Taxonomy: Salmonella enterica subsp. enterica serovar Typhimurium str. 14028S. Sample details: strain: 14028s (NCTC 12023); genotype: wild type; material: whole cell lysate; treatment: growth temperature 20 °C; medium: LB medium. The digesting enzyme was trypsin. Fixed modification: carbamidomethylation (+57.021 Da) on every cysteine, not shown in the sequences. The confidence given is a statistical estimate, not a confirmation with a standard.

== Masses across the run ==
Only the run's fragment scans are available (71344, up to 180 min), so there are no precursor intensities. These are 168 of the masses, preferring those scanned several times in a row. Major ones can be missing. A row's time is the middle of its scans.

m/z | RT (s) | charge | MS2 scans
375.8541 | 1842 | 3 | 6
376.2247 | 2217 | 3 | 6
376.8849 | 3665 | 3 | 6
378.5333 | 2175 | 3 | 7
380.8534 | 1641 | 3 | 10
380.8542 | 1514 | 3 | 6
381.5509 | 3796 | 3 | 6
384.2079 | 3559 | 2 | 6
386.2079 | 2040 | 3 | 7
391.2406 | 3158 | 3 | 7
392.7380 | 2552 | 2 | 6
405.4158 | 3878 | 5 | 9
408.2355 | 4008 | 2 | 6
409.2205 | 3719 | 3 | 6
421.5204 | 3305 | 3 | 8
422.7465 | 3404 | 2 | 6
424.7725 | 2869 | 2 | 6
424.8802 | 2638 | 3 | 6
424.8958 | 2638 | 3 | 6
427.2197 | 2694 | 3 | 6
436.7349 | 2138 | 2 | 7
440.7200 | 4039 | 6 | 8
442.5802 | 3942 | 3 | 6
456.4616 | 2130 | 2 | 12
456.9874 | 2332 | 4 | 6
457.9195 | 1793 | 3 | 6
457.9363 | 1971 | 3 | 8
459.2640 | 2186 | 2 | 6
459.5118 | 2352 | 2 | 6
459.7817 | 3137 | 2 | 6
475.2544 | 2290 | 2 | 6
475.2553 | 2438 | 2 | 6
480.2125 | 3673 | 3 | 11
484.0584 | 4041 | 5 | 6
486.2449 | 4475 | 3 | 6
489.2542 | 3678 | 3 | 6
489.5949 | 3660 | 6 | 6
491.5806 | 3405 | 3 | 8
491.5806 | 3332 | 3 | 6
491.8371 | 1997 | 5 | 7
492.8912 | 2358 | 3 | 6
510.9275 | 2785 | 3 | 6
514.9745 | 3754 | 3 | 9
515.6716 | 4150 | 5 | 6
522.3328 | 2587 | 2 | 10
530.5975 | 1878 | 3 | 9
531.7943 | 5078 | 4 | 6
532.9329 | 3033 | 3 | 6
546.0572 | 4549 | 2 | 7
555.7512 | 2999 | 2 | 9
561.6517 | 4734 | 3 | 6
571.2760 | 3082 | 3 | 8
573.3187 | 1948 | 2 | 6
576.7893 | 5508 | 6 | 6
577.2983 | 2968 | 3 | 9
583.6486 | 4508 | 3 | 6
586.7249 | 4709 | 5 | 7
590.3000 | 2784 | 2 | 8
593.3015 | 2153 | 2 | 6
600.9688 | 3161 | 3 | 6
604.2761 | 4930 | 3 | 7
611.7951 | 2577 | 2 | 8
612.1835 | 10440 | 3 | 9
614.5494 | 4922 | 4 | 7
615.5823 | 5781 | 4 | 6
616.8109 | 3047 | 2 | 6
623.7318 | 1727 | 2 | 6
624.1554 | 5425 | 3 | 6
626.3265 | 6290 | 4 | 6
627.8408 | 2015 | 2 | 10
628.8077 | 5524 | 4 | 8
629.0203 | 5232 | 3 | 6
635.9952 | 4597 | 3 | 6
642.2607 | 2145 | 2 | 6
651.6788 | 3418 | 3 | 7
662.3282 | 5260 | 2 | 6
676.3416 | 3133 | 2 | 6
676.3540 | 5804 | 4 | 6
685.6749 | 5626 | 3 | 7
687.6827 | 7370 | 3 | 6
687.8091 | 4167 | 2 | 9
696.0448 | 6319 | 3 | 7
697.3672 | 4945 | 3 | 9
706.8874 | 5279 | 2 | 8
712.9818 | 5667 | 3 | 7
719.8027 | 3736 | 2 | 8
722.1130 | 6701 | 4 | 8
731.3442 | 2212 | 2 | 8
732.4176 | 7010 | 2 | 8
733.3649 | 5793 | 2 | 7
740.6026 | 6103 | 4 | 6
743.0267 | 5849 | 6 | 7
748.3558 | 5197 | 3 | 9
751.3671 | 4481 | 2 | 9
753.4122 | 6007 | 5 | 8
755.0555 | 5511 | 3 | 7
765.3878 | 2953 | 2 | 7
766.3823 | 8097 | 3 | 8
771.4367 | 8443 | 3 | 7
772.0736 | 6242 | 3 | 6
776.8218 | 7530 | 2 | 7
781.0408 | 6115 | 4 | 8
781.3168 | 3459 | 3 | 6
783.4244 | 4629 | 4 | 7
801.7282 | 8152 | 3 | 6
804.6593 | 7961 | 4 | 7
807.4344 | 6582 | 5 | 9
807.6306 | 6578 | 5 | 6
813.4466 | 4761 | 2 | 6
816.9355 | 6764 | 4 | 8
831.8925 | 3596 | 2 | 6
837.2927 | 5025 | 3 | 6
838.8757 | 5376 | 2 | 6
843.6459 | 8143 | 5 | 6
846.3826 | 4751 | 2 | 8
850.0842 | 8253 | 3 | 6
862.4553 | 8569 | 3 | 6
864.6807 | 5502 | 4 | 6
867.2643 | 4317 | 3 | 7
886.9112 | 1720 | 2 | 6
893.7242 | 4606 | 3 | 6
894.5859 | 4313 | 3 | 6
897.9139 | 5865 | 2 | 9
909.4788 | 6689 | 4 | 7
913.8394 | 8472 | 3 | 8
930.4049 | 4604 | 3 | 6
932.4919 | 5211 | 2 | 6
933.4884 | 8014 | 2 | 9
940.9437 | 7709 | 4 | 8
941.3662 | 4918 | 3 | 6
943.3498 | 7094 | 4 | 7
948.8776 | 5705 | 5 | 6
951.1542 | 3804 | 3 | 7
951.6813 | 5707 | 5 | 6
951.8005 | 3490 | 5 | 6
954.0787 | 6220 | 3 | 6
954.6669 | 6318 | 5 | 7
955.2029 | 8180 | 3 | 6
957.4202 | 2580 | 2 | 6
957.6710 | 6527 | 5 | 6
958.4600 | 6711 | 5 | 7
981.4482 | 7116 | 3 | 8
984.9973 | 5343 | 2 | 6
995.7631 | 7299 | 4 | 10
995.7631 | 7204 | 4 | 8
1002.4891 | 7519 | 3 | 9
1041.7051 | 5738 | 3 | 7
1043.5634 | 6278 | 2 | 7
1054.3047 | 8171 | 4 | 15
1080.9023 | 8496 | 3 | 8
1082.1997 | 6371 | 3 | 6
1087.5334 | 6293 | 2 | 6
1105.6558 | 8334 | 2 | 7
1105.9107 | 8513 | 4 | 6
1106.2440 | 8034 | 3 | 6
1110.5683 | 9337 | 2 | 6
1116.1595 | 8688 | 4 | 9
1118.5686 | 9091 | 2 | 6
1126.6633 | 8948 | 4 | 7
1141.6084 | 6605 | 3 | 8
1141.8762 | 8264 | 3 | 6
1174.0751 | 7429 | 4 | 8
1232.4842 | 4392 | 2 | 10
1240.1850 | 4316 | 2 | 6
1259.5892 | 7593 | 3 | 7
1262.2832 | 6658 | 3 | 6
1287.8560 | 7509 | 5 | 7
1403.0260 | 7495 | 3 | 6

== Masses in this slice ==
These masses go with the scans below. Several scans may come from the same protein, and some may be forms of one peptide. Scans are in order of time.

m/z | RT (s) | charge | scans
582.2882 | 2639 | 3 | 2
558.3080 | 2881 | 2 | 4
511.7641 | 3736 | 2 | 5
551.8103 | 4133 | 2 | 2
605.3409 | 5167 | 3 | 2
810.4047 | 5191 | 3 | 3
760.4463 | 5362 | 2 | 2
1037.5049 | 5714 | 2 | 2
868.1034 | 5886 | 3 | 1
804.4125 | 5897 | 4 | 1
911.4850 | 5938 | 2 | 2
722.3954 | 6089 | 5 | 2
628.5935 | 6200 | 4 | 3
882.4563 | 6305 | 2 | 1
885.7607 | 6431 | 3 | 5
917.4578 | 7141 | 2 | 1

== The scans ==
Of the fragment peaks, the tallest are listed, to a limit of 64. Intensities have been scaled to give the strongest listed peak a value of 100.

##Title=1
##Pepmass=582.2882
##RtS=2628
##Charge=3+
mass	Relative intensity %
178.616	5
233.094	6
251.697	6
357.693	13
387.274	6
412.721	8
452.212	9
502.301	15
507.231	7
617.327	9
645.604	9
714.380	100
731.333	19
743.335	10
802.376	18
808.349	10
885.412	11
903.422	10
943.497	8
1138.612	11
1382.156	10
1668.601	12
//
Fragment matches: y6 714.38 | b6 731.33 | b7 802.38 | y4 502.30 | y6(2+) 357.69 | b8-H2O 885.41 | b8 903.42 | y5 617.33 | b8(2+) 452.21 | y8 943.50 | y7-H2O(2+) 412.72 | b9-H2O(2+) 507.23 | y3 387.27
Match: STREQEATQPDDVIR
Confidence in the match: 99%
Protein: Uncharacterized protein YncE (yncE, Q8ZPD6)

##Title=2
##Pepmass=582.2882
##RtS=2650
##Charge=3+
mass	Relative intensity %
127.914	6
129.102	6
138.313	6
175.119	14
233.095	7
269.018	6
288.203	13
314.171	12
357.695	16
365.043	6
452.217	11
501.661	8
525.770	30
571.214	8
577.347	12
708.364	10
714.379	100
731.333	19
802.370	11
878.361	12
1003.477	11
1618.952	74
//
The same precursor as scan 1 and at about the same time. Shared peaks include scan 1's b6, b7, b8(2+), y6 and y6(2+).
Fragment matches: y6 714.38 | b6 731.33 | y6(2+) 357.70 | y1 175.12 | y2 288.20 | b8(2+) 452.22 | b7 802.37
Match: STREQEATQPDDVIR
Confidence in the match: 90%
Protein: Uncharacterized protein YncE (yncE, Q8ZPD6)

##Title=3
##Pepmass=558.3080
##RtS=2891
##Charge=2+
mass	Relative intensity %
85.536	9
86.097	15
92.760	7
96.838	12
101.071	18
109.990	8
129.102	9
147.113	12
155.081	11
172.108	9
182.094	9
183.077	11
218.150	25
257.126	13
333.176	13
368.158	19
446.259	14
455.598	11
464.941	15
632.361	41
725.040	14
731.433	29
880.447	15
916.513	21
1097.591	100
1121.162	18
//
Fragment matches: y6 632.36 | y7 731.43 | y2 218.15 | y9 916.51 | b4-NH3 368.16 | a1 101.07 | b9-H2O 880.45 | imm(L/I) 86.10 | y4 446.26 | b3 257.13 | y3 333.18 | y1 147.11 | b2-NH3 183.08 | y1-H2O 129.10 | a2 172.11 | b2-H2O 182.09
Match: QAGQVSVIDAK
Confidence in the match: 99%
Protein: Uncharacterized protein YncE (yncE, Q8ZPD6)

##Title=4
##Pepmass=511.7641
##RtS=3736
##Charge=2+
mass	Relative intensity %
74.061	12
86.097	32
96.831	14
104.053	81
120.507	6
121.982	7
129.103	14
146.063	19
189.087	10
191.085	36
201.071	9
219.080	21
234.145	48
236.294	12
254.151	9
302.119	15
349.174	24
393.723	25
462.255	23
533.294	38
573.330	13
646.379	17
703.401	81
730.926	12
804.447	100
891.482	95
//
Fragment matches: y8 804.45 | y9 891.48 | y7 703.40 | imm(M) 104.05 | y2 234.15 | y5 533.29 | a2 191.09 | imm(L/I) 86.10 | y8-H2O(2+) 393.72 | y3 349.17 | y4 462.26 | b2 219.08 | y6 646.38 | b3-H2O 302.12 | y1-H2O 129.10 | imm(T) 74.06 | internal-ST 189.09 | b2-H2O 201.07
Match: MSTGLALDSK
Confidence in the match: 50%
Not ruled out: MSTGLAIDSK, probability 50%
The sequence fits with Ile and with Leu.
Protein: Uncharacterized protein YncE (yncE, Q8ZPD6)

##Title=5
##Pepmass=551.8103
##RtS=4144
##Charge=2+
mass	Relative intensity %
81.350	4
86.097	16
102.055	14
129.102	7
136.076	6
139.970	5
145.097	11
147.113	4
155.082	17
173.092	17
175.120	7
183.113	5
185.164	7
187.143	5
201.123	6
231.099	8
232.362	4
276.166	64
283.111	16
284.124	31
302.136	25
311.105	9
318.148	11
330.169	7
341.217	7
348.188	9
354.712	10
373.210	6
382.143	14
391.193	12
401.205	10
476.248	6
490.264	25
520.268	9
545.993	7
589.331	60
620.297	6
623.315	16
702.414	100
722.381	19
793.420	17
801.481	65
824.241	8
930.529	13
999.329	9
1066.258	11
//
Fragment matches: y6 702.41 | y7 801.48 | y2 276.17 | y5 589.33 | b3-H2O 284.12 | b3 302.14 | y4 490.26 | b2-H2O 155.08 | b2 173.09 | imm(L/I) 86.10 | imm(E) 102.06 | y8 930.53 | y3 391.19 | a2 145.10 | b4 401.21 | internal-TE 231.10 | y1 175.12 | a4 373.21
Match: ATEVLVVDTR
Confidence in the match: 99%
Protein: Uncharacterized protein YncE (yncE, Q8ZPD6)
Another precursor seems to contribute: M[Oxidation]YAVFQSGGK (2+), giving y1 147.11 | b2 311.11 | y4 348.19 | b3 382.14 | y5 476.25 | y6 623.32 | y7 722.38 | y8 793.42

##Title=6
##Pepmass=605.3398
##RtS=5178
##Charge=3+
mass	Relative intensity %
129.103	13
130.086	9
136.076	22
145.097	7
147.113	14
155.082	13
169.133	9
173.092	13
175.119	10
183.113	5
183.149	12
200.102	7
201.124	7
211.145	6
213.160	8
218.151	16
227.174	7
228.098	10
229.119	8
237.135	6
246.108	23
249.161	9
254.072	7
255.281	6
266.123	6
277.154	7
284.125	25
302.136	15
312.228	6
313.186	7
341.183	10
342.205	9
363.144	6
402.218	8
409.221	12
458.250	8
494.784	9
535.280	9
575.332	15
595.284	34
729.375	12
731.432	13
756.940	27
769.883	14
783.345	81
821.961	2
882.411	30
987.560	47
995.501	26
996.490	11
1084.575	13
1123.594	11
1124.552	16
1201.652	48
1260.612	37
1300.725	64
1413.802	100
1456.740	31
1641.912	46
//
Relative to scan 5, the neutral mass is about 711.39 Da heavier. Recurring here: that scan's b2 and b3. Moved by the same mass: that scan's y2 to 987.56 (y9 here), y4 to 1201.65 (y11 here), y5 to 1300.73 (y12 here), y6 to 1413.80 (y13 here), y8 to 1641.91 (y15 here).
Fragment matches: y13 1413.80 | y12 1300.73 | y11 1201.65 | y9 987.56 | y15 1641.91 | y14(2+) 756.94 | b3-H2O 284.13 | y2 218.15 | b3 302.14 | y1 147.11 | b2-H2O 155.08 | y1-H2O 129.10 | b2 173.09 | y10-H2O 1084.58 | internal-EVL 342.21 | y1-NH3 130.09 | internal-VL 213.16 | internal-EV 229.12 | y2-NH3 201.12 | a2 145.10 | internal-IL 227.17 | internal-VLV 312.23
Match: ATEVLVVDTRN[Deamidated]GNILAK
Confidence in the match: 75%
Not ruled out: ATEVLVVDTRNGN[Deamidated]ILAK, probability 15%
The fragments leave the site open.
Protein: Uncharacterized protein YncE (yncE, Q8ZPD6)

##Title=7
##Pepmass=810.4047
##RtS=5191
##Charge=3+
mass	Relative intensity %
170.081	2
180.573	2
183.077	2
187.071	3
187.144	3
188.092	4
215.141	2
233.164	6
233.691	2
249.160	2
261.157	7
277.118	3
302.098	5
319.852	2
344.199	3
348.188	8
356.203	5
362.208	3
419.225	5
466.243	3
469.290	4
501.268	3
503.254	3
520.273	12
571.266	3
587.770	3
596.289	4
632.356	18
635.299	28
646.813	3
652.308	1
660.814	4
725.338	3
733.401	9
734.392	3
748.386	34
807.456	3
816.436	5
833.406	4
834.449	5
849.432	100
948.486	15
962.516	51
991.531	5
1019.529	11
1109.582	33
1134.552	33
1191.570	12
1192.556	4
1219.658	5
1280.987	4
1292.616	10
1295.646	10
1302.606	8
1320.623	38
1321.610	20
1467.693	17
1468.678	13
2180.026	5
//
Fragment matches: y8 849.43 | y9 962.52 | b12 1320.62 | y7 748.39 | y10 1109.58 | b10 1134.55 | y6 635.30 | b5 632.36 | b13 1467.69 | b8 948.49 | y5 520.27 | b11 1191.57 | b9 1019.53 | y12 1295.65 | b6 733.40 | y3 348.19 | b12-H2O 1302.61 | y2 261.16 | b3 356.20 | internal-DGE 302.10 | y4 419.23 | a9 991.53 | b7-H2O 816.44 | b7 834.45 | b11(2+) 596.29 | b12(2+) 660.81 | b4 469.29 | internal-IT-CO 187.14 | internal-AD 187.07 | internal-EF 277.12 | b9-H2O(2+) 501.27 | b13-H2O(2+) 725.34 | y5-NH3 503.25 | b11-NH3(2+) 587.77 | b8-NH3(2+) 466.24 | internal-FIT-H2O 344.20 | internal-FIT 362.21 | internal-IT 215.14 | b2-NH3 183.08 | b12-NH3(2+) 652.31
Match: AQRLYTTNADGEFITIDTASNK
Confidence in the match: 99%
Protein: Uncharacterized protein YncE (yncE, Q8ZPD6)

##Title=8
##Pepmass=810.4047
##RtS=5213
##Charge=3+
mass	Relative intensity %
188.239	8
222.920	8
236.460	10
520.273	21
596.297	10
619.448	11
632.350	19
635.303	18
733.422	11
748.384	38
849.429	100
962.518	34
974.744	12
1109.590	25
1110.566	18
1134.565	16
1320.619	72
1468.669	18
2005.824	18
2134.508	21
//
Same precursor as scan 7 and at about the same time. The peaks in common include scan 7's b11(2+), b12, y5, y6, y7, y8, y9 and y10.
Fragment matches: y8 849.43 | b12 1320.62 | y7 748.38 | y9 962.52 | y10 1109.59 | y5 520.27 | b5 632.35 | y6 635.30 | b10 1134.57 | b11(2+) 596.30
Match: AQRLYTTNADGEFITIDTASNK
Confidence in the match: 90%
Protein: Uncharacterized protein YncE (yncE, Q8ZPD6)

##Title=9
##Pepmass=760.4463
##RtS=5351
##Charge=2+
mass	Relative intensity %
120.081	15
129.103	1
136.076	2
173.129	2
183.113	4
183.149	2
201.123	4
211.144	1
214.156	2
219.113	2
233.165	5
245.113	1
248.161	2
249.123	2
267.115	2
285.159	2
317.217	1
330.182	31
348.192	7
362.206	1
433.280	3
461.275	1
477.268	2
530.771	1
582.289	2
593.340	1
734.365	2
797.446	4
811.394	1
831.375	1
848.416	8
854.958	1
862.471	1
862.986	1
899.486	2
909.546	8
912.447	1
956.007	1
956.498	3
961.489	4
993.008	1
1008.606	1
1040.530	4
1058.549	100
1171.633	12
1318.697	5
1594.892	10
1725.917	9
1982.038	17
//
Fragment matches: y9 909.55 | a2 214.16 | y10 1008.61 | y1-H2O 129.10 | y3 317.22 | b6-H2O 593.34
Match: QLAAQVPAEPVVLGK
Confidence in the match: 60%
Not ruled out: VTFLDGRILRTTK, probability 10%
The evidence is split between these peptides.
Protein: Ribosome maturation factor RimM (rimM, P0A2B5), if the peptide is right

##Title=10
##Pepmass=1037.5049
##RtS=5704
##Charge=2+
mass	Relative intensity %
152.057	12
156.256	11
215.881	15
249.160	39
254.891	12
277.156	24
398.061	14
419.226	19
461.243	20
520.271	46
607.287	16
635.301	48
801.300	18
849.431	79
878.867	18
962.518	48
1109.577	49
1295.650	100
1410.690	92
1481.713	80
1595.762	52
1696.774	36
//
Relative to scan 7, the neutral mass is about 355.20 Da lighter. Shared peaks include that scan's y4, y5, y6, y8, y9, y10 and y12. Moved by the same mass: that scan's b5 to 277.16 (b2 here).
Fragment matches: y12 1295.65 | y13 1410.69 | y14 1481.71 | y8 849.43 | y15 1595.76 | y10 1109.58 | y9 962.52 | y6 635.30 | y5 520.27 | a2 249.16 | b2 277.16 | b4-H2O 461.24 | y4 419.23
Match: LYTTNADGEFITIDTASNK
Confidence in the match: 99%
Protein: Uncharacterized protein YncE (yncE, Q8ZPD6)

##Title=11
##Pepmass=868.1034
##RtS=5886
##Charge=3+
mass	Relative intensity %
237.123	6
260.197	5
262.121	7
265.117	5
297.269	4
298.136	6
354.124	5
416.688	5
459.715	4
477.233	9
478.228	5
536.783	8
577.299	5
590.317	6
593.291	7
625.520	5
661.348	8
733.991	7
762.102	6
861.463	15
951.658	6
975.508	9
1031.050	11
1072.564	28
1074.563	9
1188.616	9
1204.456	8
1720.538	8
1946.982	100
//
Fragment matches: y11 1072.56 | y9 861.46 | y10 975.51 | y5 477.23 | y7 661.35 | y11(2+) 536.78 | y6 590.32 | a2 237.12 | b2 265.12 | b5 577.30 | b4 478.23
Match: TYNVVKTFDTPTYPNSLALSADGK
Confidence in the match: 90%
Protein: Uncharacterized protein YncE (yncE, Q8ZPD6)

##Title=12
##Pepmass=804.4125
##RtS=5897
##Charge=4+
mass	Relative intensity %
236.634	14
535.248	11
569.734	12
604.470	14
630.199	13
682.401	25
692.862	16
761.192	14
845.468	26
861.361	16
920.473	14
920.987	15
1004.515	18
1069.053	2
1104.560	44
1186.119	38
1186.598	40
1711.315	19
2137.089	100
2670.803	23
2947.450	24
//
Fragment matches: b22 2137.09 | y22(2+) 1186.60
Match: STEQGVGALTAATPLEEPAIAEALDGDYRLR
Confidence in the match: 60%
Protein: Lipoprotein (yfeY, A0A3S4JCJ5), if the peptide is right

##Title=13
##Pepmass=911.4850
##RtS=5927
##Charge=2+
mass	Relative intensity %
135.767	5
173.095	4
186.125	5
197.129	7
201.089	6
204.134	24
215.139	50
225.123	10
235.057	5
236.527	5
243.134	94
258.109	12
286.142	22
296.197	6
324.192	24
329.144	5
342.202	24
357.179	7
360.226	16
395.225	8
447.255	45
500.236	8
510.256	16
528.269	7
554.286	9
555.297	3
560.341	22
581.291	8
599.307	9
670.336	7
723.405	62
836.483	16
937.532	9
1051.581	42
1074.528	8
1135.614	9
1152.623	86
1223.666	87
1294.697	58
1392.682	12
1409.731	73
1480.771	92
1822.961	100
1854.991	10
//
Fragment matches: b2 243.13 | y15 1480.77 | y12 1223.67 | y11 1152.62 | y14 1409.73 | y7 723.41 | y13 1294.70 | a2 215.14 | y5 447.26 | y10 1051.58 | b3 342.20 | y2 204.13 | b3-H2O 324.19 | y6 560.34 | internal-VAD 286.14 | y4 360.23 | y8 836.48 | b5-H2O 510.26 | y14-NH3 1392.68 | internal-ADA 258.11 | b2-H2O 225.12 | y11-NH3 1135.61 | b6 599.31 | y9 937.53 | b6-H2O 581.29 | b4-H2O 395.23 | b5 528.27 | internal-VADA 357.18 | b7 670.34 | internal-ADAA 329.14 | y2-H2O 186.13
Match: ELVADAATNTIYISGVGK
Confidence in the match: 99%
Protein: Uncharacterized protein YncE (yncE, Q8ZPD6)

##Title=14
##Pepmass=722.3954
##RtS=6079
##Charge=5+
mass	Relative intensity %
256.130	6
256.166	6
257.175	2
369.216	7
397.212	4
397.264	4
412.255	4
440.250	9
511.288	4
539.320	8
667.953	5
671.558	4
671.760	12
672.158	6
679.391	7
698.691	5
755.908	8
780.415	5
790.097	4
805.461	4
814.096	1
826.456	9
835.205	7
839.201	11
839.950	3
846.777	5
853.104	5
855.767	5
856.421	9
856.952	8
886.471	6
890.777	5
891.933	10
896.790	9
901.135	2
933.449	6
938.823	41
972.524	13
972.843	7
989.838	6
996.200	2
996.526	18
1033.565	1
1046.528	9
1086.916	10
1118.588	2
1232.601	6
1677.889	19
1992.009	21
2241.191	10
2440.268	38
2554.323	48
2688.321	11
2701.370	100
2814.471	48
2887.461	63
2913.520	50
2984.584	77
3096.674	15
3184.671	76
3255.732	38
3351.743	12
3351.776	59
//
Fragment matches: y24 2701.37 | y27 2984.58 | y29 3184.67 | y26 2913.52 | y25 2814.47 | y23 2554.32 | y25(3+) 938.82 | y22 2440.27 | y30 3255.73 | internal-PASLA 440.25 | internal-PASLAV 539.32 | internal-PASL 369.22 | b3 256.17 | y16(2+) 886.47 | internal-PAS 256.13 | b6 511.29 | y24(3+) 901.14 | y22(3+) 814.10
Match: IAAPASLAVLFNPTRNEAYVTHRQAGQVSVIDAK
Confidence in the match: 90%
Protein: Uncharacterized protein YncE (yncE, Q8ZPD6)

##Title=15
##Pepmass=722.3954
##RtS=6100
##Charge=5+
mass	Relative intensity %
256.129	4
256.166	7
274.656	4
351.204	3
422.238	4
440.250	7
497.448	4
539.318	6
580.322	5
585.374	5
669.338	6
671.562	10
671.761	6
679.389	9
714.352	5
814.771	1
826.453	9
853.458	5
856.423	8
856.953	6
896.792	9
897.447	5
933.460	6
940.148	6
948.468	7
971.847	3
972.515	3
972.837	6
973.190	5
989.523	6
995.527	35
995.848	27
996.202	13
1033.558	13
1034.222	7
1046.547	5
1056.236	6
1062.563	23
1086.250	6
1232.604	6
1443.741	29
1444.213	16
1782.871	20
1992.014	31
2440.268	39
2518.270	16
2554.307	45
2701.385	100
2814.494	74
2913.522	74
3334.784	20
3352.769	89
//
Same precursor as scan 14 and at about the same time. The peaks in common include that scan's b3, y22, y23, y24 and y26.
Fragment matches: y24 2701.39 | y31 3352.77 | y26 2913.52 | y23 2554.31 | y22 2440.27 | y27(3+) 995.53 | y31-H2O 3334.78 | internal-PASLA 440.25 | b3 256.17 | internal-PASLAV 539.32 | internal-PAS 256.13 | y26(3+) 971.85
Match: IAAPASLAVLFNPTRNEAYVTHRQAGQVSVIDAK
Confidence in the match: 60%
Protein: Uncharacterized protein YncE (yncE, Q8ZPD6), if the peptide is right

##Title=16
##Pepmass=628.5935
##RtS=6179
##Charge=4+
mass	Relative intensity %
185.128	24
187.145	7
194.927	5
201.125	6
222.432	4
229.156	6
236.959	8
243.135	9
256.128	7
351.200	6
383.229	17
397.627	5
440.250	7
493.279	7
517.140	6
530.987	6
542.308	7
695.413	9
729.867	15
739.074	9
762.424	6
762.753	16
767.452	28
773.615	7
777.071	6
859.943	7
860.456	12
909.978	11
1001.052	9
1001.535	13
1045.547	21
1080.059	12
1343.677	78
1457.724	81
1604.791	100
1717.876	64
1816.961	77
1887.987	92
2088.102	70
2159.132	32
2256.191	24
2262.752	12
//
Relative to scan 14, this peptide measures about 1096.60 Da lighter. Shifted by that mass: scan 14's y22 to 1343.68 (y11 here), y23 to 1457.72 (y12 here), y24 to 1604.79 (y13 here), y25 to 1717.88 (y14 here), y26 to 1816.96 (y15 here).
Fragment matches: y13 1604.79 | y16 1887.99 | y12 1457.72 | y11 1343.68 | y15 1816.96 | y18 2088.10 | y14 1717.88 | y19 2159.13 | y20 2256.19 | b2 185.13 | y19(2+) 1080.06 | b8 695.41 | internal-PASLA 440.25 | internal-PAS 256.13 | b6-H2O 493.28 | internal-SL 201.13
Match: IAAPASLAVLFNPTRNEAYVTHR
Confidence in the match: 99%
Protein: Uncharacterized protein YncE (yncE, Q8ZPD6)

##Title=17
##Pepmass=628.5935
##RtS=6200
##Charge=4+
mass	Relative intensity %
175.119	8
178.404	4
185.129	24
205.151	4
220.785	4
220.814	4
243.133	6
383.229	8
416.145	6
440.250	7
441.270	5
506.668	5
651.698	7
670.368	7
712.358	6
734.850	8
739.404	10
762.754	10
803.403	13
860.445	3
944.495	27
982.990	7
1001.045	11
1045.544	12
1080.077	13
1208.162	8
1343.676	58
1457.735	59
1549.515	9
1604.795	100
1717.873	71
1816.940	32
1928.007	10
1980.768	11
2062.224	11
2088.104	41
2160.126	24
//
Same precursor as scan 16 and at about the same time. Shared peaks include scan 16's b2, y11, y12, y13, y14, y15, y18 and y19(2+).
Fragment matches: y13 1604.80 | y14 1717.87 | y12 1457.74 | y11 1343.68 | y18 2088.10 | y15 1816.94 | y16(2+) 944.50 | b2 185.13 | y19(2+) 1080.08 | y17(2+) 1001.05 | y1 175.12 | internal-PASLA 440.25
Match: IAAPASLAVLFNPTRNEAYVTHR
Confidence in the match: 99%
Protein: Uncharacterized protein YncE (yncE, Q8ZPD6)

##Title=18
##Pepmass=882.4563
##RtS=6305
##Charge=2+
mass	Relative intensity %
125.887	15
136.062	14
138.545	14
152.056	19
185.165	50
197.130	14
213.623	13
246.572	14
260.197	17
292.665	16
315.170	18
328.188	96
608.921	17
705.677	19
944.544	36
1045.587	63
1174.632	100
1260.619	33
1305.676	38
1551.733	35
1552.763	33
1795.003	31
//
Fragment matches: y11 1174.63 | b3 328.19 | y10 1045.59 | a2 185.17 | y12 1305.68 | y9 944.54 | y14 1551.73 | y2 260.20
Match: VIDMMETGSNDVLVIK
Confidence in the match: 90%
Protein: Ribosome maturation factor RimM (rimM, P0A2B5)

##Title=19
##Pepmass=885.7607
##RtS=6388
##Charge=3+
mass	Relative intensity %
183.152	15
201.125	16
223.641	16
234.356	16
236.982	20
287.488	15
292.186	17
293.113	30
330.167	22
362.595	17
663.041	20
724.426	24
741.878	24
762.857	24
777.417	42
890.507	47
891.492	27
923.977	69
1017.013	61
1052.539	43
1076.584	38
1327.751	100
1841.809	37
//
Fragment matches: y16(2+) 923.98 | y17(2+) 1017.01 | y8 890.51 | y18(2+) 1052.54 | y7 777.42 | y9 1076.58 | internal-YE 293.11
Match: GAYEMAWSQQENALWLATSQSRK
Confidence in the match: 90%
Protein: Uncharacterized protein YncE (yncE, Q8ZPD6)

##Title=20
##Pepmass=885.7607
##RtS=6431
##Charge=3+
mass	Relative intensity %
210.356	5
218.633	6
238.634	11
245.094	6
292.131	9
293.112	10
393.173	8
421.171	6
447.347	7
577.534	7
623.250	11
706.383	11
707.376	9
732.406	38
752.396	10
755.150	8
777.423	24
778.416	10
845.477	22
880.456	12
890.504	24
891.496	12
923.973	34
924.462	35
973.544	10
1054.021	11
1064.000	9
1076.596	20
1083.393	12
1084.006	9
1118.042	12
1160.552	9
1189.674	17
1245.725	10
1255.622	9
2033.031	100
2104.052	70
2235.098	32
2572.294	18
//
Same precursor as scan 19. The peaks in common include that scan's y7, y8, y9 and y16(2+).
Fragment matches: y17 2033.03 | y18 2104.05 | y16(2+) 923.97 | y19 2235.10 | y8 890.50 | y7 777.42 | y9 1076.60 | y10 1189.67 | y15(2+) 880.46 | y19(2+) 1118.04 | b6 623.25 | y6 706.38 | internal-YE 293.11 | y13(2+) 752.40 | b3 292.13 | a4 393.17 | b4 421.17
Match: GAYEMAWSQQENALWLATSQSRK
Confidence in the match: 99%
Protein: Uncharacterized protein YncE (yncE, Q8ZPD6)

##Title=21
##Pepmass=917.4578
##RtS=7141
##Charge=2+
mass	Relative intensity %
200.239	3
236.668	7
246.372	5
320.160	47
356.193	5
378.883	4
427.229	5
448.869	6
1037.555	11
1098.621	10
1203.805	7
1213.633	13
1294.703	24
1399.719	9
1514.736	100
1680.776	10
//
Fragment matches: b13 1514.74 | y3 320.16 | b11 1213.63 | b10 1098.62 | b12 1399.72
Match: VDLATRTIEVDWDPGF
Confidence in the match: 90%
Protein: Ribosome maturation factor RimM (rimM, P0A2B5)

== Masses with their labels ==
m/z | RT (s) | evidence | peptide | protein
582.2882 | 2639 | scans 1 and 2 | STREQEATQPDDVIR | yncE
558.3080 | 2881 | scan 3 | QAGQVSVIDAK | yncE
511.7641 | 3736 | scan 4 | MSTGLALDSK (I or L uncertain) | yncE
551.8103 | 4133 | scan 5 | ATEVLVVDTR | yncE
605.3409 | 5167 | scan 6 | ATEVLVVDTRN[Deamidated]GNILAK (site uncertain) | yncE
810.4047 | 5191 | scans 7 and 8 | AQRLYTTNADGEFITIDTASNK | yncE
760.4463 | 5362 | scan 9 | QLAAQVPAEPVVLGK (uncertain) | rimM, if the peptide is right
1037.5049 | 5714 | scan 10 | LYTTNADGEFITIDTASNK | yncE
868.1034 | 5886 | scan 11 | TYNVVKTFDTPTYPNSLALSADGK | yncE
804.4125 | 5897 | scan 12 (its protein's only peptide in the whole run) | STEQGVGALTAATPLEEPAIAEALDGDYRLR (uncertain) | yfeY, if the peptide is right (rests on one peptide)
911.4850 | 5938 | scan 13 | ELVADAATNTIYISGVGK | yncE
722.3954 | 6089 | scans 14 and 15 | IAAPASLAVLFNPTRNEAYVTHRQAGQVSVIDAK | yncE
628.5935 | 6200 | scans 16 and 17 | IAAPASLAVLFNPTRNEAYVTHR | yncE
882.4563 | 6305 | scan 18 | VIDMMETGSNDVLVIK | rimM
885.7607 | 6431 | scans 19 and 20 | GAYEMAWSQQENALWLATSQSRK | yncE
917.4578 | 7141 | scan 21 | VDLATRTIEVDWDPGF | rimM

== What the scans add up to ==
- Scans 1, 2, 3, 4, 5, 6, 7, 8, 10, 11, 13, 14, 16, 17, 19 and 20: 12 peptides of Uncharacterized protein YncE (yncE, Q8ZPD6). These scans cover residues 42-64, 145-162, 186-217, 252-326 and 336-350 of its 353 residues. Scan 15 may belong here too.
- Scans 18 and 21: 2 peptides of Ribosome maturation factor RimM (rimM, P0A2B5). These scans cover residues 127-142 and 167-182 of its 182 residues. Scan 9 may belong here too.